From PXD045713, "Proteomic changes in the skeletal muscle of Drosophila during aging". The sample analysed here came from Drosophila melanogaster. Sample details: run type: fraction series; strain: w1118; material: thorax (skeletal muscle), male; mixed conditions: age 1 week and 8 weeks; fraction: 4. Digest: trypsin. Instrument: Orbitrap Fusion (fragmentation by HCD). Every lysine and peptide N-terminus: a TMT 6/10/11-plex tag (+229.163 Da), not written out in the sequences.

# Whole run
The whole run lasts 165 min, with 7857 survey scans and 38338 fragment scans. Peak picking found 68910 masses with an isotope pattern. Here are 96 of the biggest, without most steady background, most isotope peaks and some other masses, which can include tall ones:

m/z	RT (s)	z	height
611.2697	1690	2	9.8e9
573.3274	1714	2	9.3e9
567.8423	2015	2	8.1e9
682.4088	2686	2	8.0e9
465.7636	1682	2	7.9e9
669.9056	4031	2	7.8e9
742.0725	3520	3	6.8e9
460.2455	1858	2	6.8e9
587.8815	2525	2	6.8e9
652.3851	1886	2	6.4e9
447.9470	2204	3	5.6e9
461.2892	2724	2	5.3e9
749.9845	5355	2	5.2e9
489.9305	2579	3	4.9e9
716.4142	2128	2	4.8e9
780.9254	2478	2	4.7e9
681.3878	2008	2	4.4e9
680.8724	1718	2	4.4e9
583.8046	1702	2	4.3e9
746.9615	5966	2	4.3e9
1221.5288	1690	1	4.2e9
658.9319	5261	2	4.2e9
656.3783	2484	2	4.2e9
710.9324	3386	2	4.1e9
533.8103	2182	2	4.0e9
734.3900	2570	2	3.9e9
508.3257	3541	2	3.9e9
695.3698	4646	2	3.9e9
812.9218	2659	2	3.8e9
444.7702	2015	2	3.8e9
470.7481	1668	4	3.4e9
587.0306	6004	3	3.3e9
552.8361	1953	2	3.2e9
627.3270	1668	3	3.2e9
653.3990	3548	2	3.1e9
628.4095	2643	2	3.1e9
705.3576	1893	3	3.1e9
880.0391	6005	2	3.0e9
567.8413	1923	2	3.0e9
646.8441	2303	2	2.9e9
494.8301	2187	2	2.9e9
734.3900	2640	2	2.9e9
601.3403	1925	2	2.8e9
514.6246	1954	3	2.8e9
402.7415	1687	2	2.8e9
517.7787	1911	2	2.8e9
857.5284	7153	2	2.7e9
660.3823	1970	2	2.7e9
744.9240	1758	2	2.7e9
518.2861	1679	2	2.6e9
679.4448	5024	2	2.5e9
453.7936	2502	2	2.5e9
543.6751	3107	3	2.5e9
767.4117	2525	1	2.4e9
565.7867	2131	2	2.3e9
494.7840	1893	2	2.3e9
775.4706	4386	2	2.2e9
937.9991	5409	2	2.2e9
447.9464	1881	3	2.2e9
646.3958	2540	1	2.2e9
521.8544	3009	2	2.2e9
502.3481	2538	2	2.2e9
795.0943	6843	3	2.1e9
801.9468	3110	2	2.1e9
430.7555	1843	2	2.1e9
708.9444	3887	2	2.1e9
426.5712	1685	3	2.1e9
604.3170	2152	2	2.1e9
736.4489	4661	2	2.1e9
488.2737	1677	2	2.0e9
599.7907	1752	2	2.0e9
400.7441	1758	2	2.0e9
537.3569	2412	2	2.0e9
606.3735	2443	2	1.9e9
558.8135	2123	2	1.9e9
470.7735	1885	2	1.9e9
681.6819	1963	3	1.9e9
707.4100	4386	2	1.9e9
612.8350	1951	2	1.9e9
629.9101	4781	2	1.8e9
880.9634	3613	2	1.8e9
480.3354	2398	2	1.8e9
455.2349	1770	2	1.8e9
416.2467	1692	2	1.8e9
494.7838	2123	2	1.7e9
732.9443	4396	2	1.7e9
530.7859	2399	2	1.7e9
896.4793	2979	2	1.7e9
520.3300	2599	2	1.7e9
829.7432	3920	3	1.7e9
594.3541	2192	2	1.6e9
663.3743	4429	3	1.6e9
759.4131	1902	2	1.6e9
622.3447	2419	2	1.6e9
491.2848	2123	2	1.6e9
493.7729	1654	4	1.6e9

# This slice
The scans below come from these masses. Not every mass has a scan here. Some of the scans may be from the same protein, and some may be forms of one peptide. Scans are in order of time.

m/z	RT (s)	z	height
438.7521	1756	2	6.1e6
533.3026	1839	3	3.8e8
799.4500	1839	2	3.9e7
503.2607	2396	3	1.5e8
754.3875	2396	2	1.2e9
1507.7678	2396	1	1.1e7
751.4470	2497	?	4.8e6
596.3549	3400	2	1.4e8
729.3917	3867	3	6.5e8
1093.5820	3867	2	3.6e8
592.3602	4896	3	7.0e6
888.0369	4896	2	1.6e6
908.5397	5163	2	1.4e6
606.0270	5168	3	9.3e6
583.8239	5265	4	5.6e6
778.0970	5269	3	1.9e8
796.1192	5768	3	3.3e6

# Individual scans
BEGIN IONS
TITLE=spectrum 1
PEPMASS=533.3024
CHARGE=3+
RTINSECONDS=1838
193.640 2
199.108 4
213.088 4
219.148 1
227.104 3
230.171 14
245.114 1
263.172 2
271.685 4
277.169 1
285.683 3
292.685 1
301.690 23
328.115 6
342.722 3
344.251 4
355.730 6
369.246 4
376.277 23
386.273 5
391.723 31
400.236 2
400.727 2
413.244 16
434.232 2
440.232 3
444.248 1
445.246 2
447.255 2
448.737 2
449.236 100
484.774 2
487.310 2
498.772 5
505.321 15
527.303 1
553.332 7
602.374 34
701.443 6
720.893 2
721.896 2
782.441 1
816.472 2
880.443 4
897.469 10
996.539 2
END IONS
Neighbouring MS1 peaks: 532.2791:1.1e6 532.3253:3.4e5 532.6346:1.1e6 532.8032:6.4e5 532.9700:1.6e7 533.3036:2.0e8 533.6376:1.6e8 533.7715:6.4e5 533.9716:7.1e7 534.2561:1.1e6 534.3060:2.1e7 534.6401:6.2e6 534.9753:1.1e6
What it could be:
1. RPSPDDVPEK - 99%
Explained peaks: 193.640: b1^2 | 199.108: PE-28 internal | 213.088: PD internal | 227.104: PE internal | 230.171: tag ion | 277.169: b3-17^2 | 285.683: b3^2 | 292.685: y3-18^2 | 301.690: y3^2 | 328.115: PDD internal | 376.277: y1 | 386.273: b1 | 391.723: b5^2 | 440.232: b6-18^2 | 449.236: b6^2 | 487.310: y2-18 | 498.772: b7^2 | 505.321: y2 | 527.303: precursor-18^3 | 553.332: b3-17 | 602.374: y3 | 701.443: y4 | 782.441: b5 | 816.472: y5 | 880.443: b6-17 | 897.469: b6 | 996.539: b7

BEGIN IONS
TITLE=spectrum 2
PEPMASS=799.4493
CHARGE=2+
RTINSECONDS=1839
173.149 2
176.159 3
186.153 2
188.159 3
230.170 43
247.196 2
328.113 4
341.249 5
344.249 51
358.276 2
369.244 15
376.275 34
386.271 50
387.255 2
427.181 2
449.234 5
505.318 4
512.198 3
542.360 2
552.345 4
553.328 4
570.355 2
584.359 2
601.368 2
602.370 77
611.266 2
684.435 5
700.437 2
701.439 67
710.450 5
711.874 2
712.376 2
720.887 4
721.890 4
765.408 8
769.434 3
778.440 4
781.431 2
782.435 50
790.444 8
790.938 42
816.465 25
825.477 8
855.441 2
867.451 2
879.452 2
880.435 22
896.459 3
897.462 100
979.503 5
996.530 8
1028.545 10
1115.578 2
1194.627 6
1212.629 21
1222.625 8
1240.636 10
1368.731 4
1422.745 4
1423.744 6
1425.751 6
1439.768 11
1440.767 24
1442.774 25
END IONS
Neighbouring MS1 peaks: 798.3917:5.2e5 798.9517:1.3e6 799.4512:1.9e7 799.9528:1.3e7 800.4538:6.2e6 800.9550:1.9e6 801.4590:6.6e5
The same neutral mass as scan 1, in a different charge state and at about the same time. The peaks in common include that scan's b6, b6^2, b7, y1, y2, y3, y4 and y5.
What it could be:
1. RPSPDDVPEK - 99%
Explained peaks: 230.170: tag ion | 328.113: PDD internal | 358.276: a1 | 376.275: y1 | 386.271: b1 | 427.181: PDDV internal | 449.234: b6^2 | 505.318: y2 | 512.198: PSPDD internal | 542.360: a3 | 552.345: b3-18 | 553.328: b3-17 | 570.355: b3 | 584.359: y3-18 | 602.370: y3 | 611.266: PSPDDV internal | 701.439: y4 | 765.408: b5-17 | 782.435: b5 | 790.444: precursor-18^2 | 790.938: precursor-17^2 | 816.465: y5 | 879.452: b6-18 | 880.435: b6-17 | 897.462: b6 | 979.503: b7-17 | 996.530: b7 | 1028.545: y7 | 1115.578: y8 | 1194.627: y9-18 | 1212.629: y9 | 1222.625: b9

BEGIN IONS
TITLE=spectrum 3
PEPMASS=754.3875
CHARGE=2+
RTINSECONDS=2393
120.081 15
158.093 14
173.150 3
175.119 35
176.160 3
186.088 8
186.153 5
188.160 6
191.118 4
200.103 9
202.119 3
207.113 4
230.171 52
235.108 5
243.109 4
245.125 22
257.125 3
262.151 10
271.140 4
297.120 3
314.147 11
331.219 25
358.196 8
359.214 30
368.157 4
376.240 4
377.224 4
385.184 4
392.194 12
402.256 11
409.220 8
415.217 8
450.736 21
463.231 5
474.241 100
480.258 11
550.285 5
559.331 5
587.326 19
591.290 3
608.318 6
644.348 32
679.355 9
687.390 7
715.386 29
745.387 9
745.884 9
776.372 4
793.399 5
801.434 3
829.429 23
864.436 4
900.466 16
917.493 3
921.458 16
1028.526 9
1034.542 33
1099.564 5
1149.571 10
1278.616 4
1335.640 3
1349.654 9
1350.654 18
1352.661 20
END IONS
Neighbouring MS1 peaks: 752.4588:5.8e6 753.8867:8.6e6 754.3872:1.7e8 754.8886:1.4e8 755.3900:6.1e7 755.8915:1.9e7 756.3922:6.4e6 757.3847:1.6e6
What it could be:
1. EDLGANAQAFSR - 99%
Explained peaks: 120.081: imm(F) | 158.093: y1-17 | 175.119: y1 | 186.088: AN internal | 200.103: AQ internal | 207.113: FS-28 internal | 230.171: tag ion | 235.108: FS internal | 243.109: GAN internal | 245.125: y2-17 | 257.125: ANA internal | 262.151: y2 | 271.140: AQA internal | 314.147: NAQ internal | 331.219: a1 | 359.214: b1 | 385.184: ANAQ internal | 392.194: y3-17 | 409.220: y3 | 463.231: y4-17 | 474.241: b2 | 480.258: y4 | 559.331: a3 | 587.326: b3 | 591.290: y5-17 | 608.318: y5 | 644.348: b4 | 679.355: y6 | 687.390: a5 | 715.386: b5 | 745.387: precursor-18^2 | 745.884: precursor-17^2 | 776.372: y7-17 | 793.399: y7 | 801.434: a6 | 829.429: b6 | 864.436: y8 | 900.466: b7 | 921.458: y9 | 1028.526: b8 | 1034.542: y10 | 1099.564: b9 | 1149.571: y11

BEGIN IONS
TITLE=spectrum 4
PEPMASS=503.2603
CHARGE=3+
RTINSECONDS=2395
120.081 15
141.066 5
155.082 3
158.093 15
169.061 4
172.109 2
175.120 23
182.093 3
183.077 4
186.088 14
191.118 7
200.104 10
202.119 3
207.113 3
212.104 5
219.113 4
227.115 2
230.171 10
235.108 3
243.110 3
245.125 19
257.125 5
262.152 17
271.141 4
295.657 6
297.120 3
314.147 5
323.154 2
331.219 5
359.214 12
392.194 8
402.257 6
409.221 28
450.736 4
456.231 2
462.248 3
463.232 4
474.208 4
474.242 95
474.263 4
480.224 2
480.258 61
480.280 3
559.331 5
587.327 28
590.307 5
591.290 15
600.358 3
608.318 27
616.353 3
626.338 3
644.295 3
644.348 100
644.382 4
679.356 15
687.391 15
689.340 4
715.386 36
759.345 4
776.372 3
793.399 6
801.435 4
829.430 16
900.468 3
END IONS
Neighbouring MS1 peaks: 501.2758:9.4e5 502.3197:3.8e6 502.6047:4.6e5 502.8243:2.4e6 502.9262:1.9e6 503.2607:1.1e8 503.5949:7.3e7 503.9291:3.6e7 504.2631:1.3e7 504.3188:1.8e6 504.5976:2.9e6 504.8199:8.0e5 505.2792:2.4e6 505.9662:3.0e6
Same neutral mass as scan 3, in a different charge state and at about the same time. The peaks in common include that scan's b7, y1, y2, y3, y4, y5, y6 and y7.
What it could be:
1. EDLGANAQAFSR - 99%
Explained peaks: 120.081: imm(F) | 158.093: y1-17 | 172.109: AQ-28 internal | 175.120: y1 | 186.088: AN internal | 191.118: AF-28 internal | 200.104: AQ internal | 207.113: FS-28 internal | 219.113: AF internal | 230.171: tag ion | 235.108: FS internal | 243.110: GAN internal | 245.125: y2-17 | 257.125: ANA internal | 262.152: y2 | 271.141: AQA internal | 295.657: y5-18^2 | 314.147: NAQ internal | 331.219: a1 | 359.214: b1 | 392.194: y3-17 | 409.221: y3 | 456.231: b2-18 | 462.248: y4-18 | 463.232: y4-17 | 474.242: b2 | 480.258: y4 | 559.331: a3 | 587.327: b3 | 590.307: y5-18 | 591.290: y5-17 | 608.318: y5 | 616.353: a4 | 626.338: b4-18 | 644.348: b4 | 679.356: y6 | 687.391: a5 | 715.386: b5 | 776.372: y7-17 | 793.399: y7 | 801.435: a6 | 829.430: b6 | 900.468: b7

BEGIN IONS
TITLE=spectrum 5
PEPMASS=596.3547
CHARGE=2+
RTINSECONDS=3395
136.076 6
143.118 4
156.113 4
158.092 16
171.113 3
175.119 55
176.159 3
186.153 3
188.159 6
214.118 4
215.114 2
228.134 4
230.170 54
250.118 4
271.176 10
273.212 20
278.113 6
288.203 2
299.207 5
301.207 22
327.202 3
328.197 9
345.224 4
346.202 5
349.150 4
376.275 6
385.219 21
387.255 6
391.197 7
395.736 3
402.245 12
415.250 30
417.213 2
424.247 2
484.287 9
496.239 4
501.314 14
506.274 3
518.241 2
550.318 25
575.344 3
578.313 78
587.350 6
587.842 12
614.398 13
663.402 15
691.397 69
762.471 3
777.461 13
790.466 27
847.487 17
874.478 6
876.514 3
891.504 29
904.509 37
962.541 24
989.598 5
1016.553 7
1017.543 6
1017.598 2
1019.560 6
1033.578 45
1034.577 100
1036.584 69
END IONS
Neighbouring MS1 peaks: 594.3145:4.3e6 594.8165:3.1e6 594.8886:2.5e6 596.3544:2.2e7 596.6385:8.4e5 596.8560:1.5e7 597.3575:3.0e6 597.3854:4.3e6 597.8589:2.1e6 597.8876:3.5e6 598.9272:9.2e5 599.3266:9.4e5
What it could be:
1. ANYIVGGLR - 99%
Explained peaks: 136.076: imm(Y) | 143.118: GL-28 internal | 158.092: y1-17 | 171.113: GL internal | 175.119: y1 | 214.118: VGG internal | 228.134: GGL internal | 230.170: tag ion | 250.118: NY-28 internal | 271.176: y2-17 | 273.212: a1 | 278.113: NY internal | 288.203: y2 | 301.207: b1 | 327.202: IVGG internal | 328.197: y3-17 | 345.224: y3 | 385.219: y4-17 | 387.255: a2 | 391.197: NYI internal | 402.245: y4 | 415.250: b2 | 484.287: y5-17 | 501.314: y5 | 550.318: a3 | 578.313: b3 | 587.350: precursor-18^2 | 587.842: precursor-17^2 | 614.398: y6 | 663.402: a4 | 691.397: b4 | 762.471: a5 | 777.461: y7 | 790.466: b5 | 847.487: b6 | 874.478: y8-17 | 876.514: a7 | 891.504: y8 | 904.509: b7 | 989.598: a8 | 1017.598: b8

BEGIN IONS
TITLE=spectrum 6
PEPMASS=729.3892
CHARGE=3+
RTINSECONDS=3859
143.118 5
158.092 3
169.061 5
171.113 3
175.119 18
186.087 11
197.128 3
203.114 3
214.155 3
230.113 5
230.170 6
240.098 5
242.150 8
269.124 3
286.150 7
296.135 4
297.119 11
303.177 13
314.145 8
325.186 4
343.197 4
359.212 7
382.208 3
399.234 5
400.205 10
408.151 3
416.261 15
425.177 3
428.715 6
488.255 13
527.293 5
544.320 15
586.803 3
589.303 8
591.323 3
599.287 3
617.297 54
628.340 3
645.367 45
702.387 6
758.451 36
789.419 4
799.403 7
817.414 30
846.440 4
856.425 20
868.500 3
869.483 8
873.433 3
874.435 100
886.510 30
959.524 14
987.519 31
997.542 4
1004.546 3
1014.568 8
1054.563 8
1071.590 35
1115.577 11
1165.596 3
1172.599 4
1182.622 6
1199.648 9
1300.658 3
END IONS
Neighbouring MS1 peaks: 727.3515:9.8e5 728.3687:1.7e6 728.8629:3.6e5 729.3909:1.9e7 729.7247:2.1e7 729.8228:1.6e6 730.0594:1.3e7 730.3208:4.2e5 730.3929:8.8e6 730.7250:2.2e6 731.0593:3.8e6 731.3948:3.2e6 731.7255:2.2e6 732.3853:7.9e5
What it could be:
1. EEELSGLQGQQLTQLQR - 99%
Explained peaks: 143.118: GL-28 internal | 158.092: y1-17 | 171.113: GL internal | 175.119: y1 | 186.087: QG internal | 214.155: LQ-28 internal | 230.113: TQ internal | 230.170: tag ion | 242.150: LQ internal | 286.150: y2-17 | 303.177: y2 | 314.145: QGQ internal | 325.186: QLT-18 internal | 343.197: QLT internal | 359.212: b1 | 399.234: y3-17 | 416.261: y3 | 488.255: b2 | 527.293: y4-17 | 544.320: y4 | 589.303: a3 | 591.323: y10-18^2 | 599.287: b3-18 | 617.297: b3 | 628.340: y5-17 | 645.367: y5 | 758.451: y6 | 789.419: a5 | 799.403: b5-18 | 817.414: b5 | 846.440: a6 | 856.425: b6-18 | 868.500: y7-18 | 869.483: y7-17 | 874.435: b6 | 886.510: y7 | 959.524: a7 | 987.519: b7 | 997.542: y8-17 | 1014.568: y8 | 1054.563: y9-17 | 1071.590: y9 | 1115.577: b8 | 1172.599: b9 | 1182.622: y10-17 | 1199.648: y10 | 1300.658: b10

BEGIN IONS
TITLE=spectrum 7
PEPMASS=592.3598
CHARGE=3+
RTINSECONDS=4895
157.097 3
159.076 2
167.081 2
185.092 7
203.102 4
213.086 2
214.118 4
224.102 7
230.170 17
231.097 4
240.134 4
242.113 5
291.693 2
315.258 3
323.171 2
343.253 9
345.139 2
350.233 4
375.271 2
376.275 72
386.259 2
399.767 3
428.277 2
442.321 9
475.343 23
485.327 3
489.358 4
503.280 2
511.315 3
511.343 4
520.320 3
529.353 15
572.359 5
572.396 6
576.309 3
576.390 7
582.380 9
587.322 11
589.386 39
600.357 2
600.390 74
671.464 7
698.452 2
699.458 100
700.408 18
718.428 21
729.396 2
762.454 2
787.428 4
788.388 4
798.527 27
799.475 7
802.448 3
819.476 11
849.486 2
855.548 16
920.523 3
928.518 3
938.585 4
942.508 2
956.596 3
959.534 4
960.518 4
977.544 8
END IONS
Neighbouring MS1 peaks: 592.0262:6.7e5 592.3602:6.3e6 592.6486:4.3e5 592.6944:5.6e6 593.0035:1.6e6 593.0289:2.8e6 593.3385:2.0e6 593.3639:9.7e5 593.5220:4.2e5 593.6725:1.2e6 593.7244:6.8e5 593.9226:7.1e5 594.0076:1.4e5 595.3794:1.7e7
What it could be:
1. IVSAVVGTTENVK - 99%
Explained peaks: 157.097: VG internal | 159.076: SA internal | 185.092: TT-18 internal | 203.102: TT internal | 213.086: TE-18 internal | 214.118: NV internal | 230.170: tag ion | 231.097: TE internal | 315.258: a1 | 343.253: b1 | 345.139: TEN internal | 376.275: y1 | 442.321: b2 | 475.343: y2 | 511.343: b3-18 | 529.353: b3 | 572.359: y3-17 | 572.396: a4 | 582.380: b4-18 | 589.386: y3 | 600.390: b4 | 671.464: a5 | 699.458: b5 | 718.428: y4 | 798.527: b6 | 802.448: y5-17 | 819.476: y5 | 855.548: b7 | 920.523: y6 | 938.585: b8-18 | 956.596: b8 | 959.534: y7-18 | 960.518: y7-17 | 977.544: y7

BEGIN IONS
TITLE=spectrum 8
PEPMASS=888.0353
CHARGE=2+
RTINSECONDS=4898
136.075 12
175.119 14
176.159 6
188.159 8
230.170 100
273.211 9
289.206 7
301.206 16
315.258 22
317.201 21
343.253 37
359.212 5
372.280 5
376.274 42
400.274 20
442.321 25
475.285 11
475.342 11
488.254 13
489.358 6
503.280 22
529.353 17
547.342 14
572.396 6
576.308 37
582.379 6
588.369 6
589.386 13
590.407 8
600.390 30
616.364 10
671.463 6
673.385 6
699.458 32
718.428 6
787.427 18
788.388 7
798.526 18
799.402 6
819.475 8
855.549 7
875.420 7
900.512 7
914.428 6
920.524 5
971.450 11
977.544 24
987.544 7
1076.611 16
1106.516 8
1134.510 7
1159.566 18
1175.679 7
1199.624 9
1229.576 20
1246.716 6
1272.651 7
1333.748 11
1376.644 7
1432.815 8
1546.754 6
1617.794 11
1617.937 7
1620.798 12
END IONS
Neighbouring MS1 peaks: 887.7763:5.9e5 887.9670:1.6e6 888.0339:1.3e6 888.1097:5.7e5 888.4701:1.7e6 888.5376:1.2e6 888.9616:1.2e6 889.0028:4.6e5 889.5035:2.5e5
Same neutral mass as scan 7, in a different charge state and at about the same time. The peaks in common include that scan's b7, y1, y2, y3, y4, y5, y6 and y7.
What it could be:
1. IVSAVVGTTENVK - 99%
Explained peaks: 230.170: tag ion | 315.258: a1 | 343.253: b1 | 376.274: y1 | 442.321: b2 | 475.342: y2 | 529.353: b3 | 572.396: a4 | 582.379: b4-18 | 589.386: y3 | 600.390: b4 | 671.463: a5 | 699.458: b5 | 718.428: y4 | 798.526: b6 | 819.475: y5 | 855.549: b7 | 920.524: y6 | 977.544: y7 | 1076.611: y8 | 1175.679: y9 | 1246.716: y10 | 1333.748: y11 | 1432.815: y12

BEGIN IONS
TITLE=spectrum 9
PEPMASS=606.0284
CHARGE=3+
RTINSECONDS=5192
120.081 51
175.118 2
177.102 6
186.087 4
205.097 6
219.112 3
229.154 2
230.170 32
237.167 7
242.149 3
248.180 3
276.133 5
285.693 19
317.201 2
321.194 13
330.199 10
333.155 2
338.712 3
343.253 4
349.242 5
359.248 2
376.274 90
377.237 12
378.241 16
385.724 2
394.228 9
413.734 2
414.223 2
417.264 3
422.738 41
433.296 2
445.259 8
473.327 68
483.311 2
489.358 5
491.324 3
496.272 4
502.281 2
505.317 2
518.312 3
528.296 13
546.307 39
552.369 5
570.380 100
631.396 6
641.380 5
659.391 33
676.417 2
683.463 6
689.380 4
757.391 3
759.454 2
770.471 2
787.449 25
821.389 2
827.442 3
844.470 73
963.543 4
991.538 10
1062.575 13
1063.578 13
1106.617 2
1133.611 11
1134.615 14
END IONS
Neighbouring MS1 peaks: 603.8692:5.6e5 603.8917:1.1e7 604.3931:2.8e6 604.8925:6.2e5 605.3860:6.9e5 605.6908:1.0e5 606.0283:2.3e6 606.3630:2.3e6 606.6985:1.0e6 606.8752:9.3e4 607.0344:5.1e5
What it could be:
1. SGATLQGFAAIPPK - 99%
Explained peaks: 120.081: imm(F) | 177.102: GF-28 internal | 186.087: QG internal | 205.097: GF internal | 219.112: FA internal | 230.170: tag ion | 237.167: y2^2 | 242.149: LQ internal | 276.133: GFA internal | 285.693: y3^2 | 317.201: b1 | 333.155: QGF internal | 359.248: y1-17 | 376.274: y1 | 417.264: a3 | 445.259: b3 | 473.327: y2 | 518.312: a4 | 528.296: b4-18 | 546.307: b4 | 552.369: y3-18 | 570.380: y3 | 631.396: a5 | 641.380: b5-18 | 659.391: b5 | 683.463: y4 | 759.454: a6 | 787.449: b6 | 827.442: b7-17 | 844.470: b7 | 963.543: a8 | 991.538: b8 | 1062.575: b9 | 1063.578: b9 iso1 | 1133.611: b10 | 1134.615: b10 iso1

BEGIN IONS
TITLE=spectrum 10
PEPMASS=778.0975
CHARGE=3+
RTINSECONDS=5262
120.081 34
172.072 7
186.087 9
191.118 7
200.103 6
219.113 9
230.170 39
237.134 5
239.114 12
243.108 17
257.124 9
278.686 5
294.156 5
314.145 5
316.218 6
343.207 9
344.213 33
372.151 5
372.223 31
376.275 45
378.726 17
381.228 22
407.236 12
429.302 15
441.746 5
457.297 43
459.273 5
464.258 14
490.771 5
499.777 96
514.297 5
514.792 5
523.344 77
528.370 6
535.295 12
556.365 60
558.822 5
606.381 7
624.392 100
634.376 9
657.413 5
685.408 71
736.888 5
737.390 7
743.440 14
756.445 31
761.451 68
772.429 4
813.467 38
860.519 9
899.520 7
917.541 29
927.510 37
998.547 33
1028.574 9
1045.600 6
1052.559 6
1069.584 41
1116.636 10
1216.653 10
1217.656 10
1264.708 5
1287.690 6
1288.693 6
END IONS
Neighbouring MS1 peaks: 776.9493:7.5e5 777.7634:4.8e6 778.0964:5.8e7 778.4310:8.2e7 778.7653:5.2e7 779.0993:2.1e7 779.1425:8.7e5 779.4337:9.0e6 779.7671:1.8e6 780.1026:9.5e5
What it could be:
1. NLVEAGNAAFAQGVHTFK - 99%
Explained peaks: 120.081: imm(F) | 172.072: GN internal | 186.087: NA internal | 191.118: AF-28 internal | 200.103: AQ internal | 219.113: AF internal | 230.170: tag ion | 237.134: VH internal | 239.114: HT internal | 243.108: AGN internal | 257.124: NAA internal | 294.156: GVH internal | 314.145: AGNA internal | 316.218: a1 | 344.213: b1 | 372.151: EAGN internal | 372.223: y4-18^2 | 376.275: y1 | 381.228: y4^2 | 429.302: a2 | 457.297: b2 | 459.273: y6^2 | 514.297: y7-18^2 | 514.792: y7-17^2 | 523.344: y2 | 528.370: a3 | 556.365: b3 | 558.822: y8^2 | 606.381: y3-18 | 624.392: y3 | 657.413: a4 | 685.408: b4 | 743.440: y4-18 | 756.445: b5 | 761.451: y4 | 772.429: precursor-17^3 | 813.467: b6 | 860.519: y5 | 899.520: a7 | 917.541: y6 | 927.510: b7 | 998.547: b8 | 1028.574: y7-17 | 1045.600: y7 | 1052.559: b9-17 | 1069.584: b9 | 1116.636: y8 | 1216.653: b10 | 1217.656: b10 iso1 | 1287.690: b11 | 1288.693: b11 iso1

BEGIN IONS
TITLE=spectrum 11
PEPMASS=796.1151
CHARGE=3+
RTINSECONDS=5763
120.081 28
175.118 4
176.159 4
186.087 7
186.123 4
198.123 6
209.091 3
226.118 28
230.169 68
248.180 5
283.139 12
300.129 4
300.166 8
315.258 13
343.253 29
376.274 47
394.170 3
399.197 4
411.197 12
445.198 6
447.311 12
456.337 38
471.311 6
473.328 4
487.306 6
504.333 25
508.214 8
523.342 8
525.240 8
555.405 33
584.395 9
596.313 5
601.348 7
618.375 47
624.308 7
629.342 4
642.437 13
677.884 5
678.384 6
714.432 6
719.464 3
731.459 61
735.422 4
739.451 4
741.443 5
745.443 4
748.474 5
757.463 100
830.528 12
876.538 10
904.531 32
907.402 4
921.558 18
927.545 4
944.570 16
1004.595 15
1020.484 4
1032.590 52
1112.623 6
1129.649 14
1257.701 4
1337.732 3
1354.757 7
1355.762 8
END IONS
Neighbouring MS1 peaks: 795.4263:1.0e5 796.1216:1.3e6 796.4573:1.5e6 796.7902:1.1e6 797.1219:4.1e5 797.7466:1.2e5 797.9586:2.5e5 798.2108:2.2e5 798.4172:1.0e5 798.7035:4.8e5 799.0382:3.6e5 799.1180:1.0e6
What it could be:
1. IIVSDFQPQGQNVLNQK - 90%
Explained peaks: 120.081: imm(F) | 186.087: QG internal | 198.123: QP-28 internal | 226.118: QP internal | 230.169: tag ion | 283.139: PQG internal | 300.129: GQN internal | 315.258: a1 | 343.253: b1 | 376.274: y1 | 399.197: GQNV internal | 411.197: QPQG internal | 456.337: b2 | 487.306: y2-17 | 504.333: y2 | 525.240: PQGQN internal | 555.405: b3 | 601.348: y3-17 | 618.375: y3 | 624.308: PQGQNV internal | 642.437: b4 | 677.884: y10^2 | 678.384: y10^2 iso1 | 714.432: y4-17 | 731.459: y4 | 739.451: b5-18 | 757.463: b5 | 830.528: y5 | 876.538: a6 | 904.531: b6 | 927.545: y6-17 | 944.570: y6 | 1004.595: a7 | 1032.590: b7 | 1112.623: b8-17 | 1129.649: b8 | 1257.701: b9 | 1337.732: y10-17 | 1354.757: y10 | 1355.762: y10 iso1

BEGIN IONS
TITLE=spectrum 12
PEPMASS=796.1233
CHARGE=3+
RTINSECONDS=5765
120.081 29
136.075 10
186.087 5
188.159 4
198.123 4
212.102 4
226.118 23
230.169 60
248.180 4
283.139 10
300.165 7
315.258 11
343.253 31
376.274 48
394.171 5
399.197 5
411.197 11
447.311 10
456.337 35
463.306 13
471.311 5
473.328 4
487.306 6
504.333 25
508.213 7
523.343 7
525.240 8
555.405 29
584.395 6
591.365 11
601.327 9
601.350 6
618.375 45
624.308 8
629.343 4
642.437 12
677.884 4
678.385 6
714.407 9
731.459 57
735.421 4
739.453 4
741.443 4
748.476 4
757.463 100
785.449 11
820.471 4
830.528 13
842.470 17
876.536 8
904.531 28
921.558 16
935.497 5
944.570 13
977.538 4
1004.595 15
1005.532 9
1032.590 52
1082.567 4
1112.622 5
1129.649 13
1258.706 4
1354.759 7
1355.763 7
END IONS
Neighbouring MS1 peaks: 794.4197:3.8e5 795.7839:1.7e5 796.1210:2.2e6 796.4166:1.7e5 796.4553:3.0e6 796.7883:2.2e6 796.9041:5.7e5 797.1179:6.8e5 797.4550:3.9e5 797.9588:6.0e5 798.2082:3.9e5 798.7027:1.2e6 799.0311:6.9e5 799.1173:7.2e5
The same precursor as scan 11 and at about the same time. Recurring here: scan 11's y1, y2, y3, y4, y5, y6, y10 and y10^2.
What it could be:
1. IIVSDFQPQGQNVLNQK - 99%
Explained peaks: 120.081: imm(F) | 186.087: QG internal | 198.123: QP-28 internal | 226.118: QP internal | 230.169: tag ion | 283.139: PQG internal | 315.258: a1 | 343.253: b1 | 376.274: y1 | 399.197: GQNV internal | 411.197: QPQG internal | 456.337: b2 | 487.306: y2-17 | 504.333: y2 | 525.240: PQGQN internal | 555.405: b3 | 601.350: y3-17 | 618.375: y3 | 624.308: PQGQNV internal | 642.437: b4 | 677.884: y10^2 | 678.385: y10^2 iso1 | 731.459: y4 | 739.453: b5-18 | 757.463: b5 | 830.528: y5 | 876.536: a6 | 904.531: b6 | 944.570: y6 | 1004.595: a7 | 1032.590: b7 | 1112.622: b8-17 | 1129.649: b8 | 1354.759: y10 | 1355.763: y10 iso1

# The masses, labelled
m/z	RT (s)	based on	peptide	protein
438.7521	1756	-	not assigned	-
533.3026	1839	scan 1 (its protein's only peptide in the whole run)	RPSPDDVPEK	speck (rests on one peptide)
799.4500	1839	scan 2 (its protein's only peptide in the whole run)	RPSPDDVPEK	speck (rests on one peptide)
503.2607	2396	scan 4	EDLGANAQAFSR	GH25683p (Q9VXG9)
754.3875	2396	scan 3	EDLGANAQAFSR	GH25683p (Q9VXG9)
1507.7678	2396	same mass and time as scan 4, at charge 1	EDLGANAQAFSR	GH25683p (Q9VXG9)
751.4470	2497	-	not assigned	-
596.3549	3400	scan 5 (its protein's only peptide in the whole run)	ANYIVGGLR	aldehyde dehydrogenase (NAD(+)) (Q4QPQ0) (rests on one peptide)
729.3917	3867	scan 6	EEELSGLQGQQLTQLQR	Zasp52
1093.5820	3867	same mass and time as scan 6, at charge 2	EEELSGLQGQQLTQLQR	Zasp52
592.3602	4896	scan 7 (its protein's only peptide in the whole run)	IVSAVVGTTENVK	Syx18 (rests on one peptide)
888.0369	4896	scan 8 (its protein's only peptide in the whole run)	IVSAVVGTTENVK	Syx18 (rests on one peptide)
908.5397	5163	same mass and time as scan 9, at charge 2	SGATLQGFAAIPPK	CtsK2
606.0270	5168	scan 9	SGATLQGFAAIPPK	CtsK2
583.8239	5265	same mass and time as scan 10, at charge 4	NLVEAGNAAFAQGVHTFK	CtsK2
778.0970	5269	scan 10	NLVEAGNAAFAQGVHTFK	CtsK2
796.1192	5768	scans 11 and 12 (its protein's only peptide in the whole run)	IIVSDFQPQGQNVLNQK	MED10 (rests on one peptide)

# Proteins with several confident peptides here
- Scans 9 and 10: 2 peptides of RH39096p (CtsK2, A1ZAU4). These scans cover residues 141-158 and 310-323 of its 420 residues.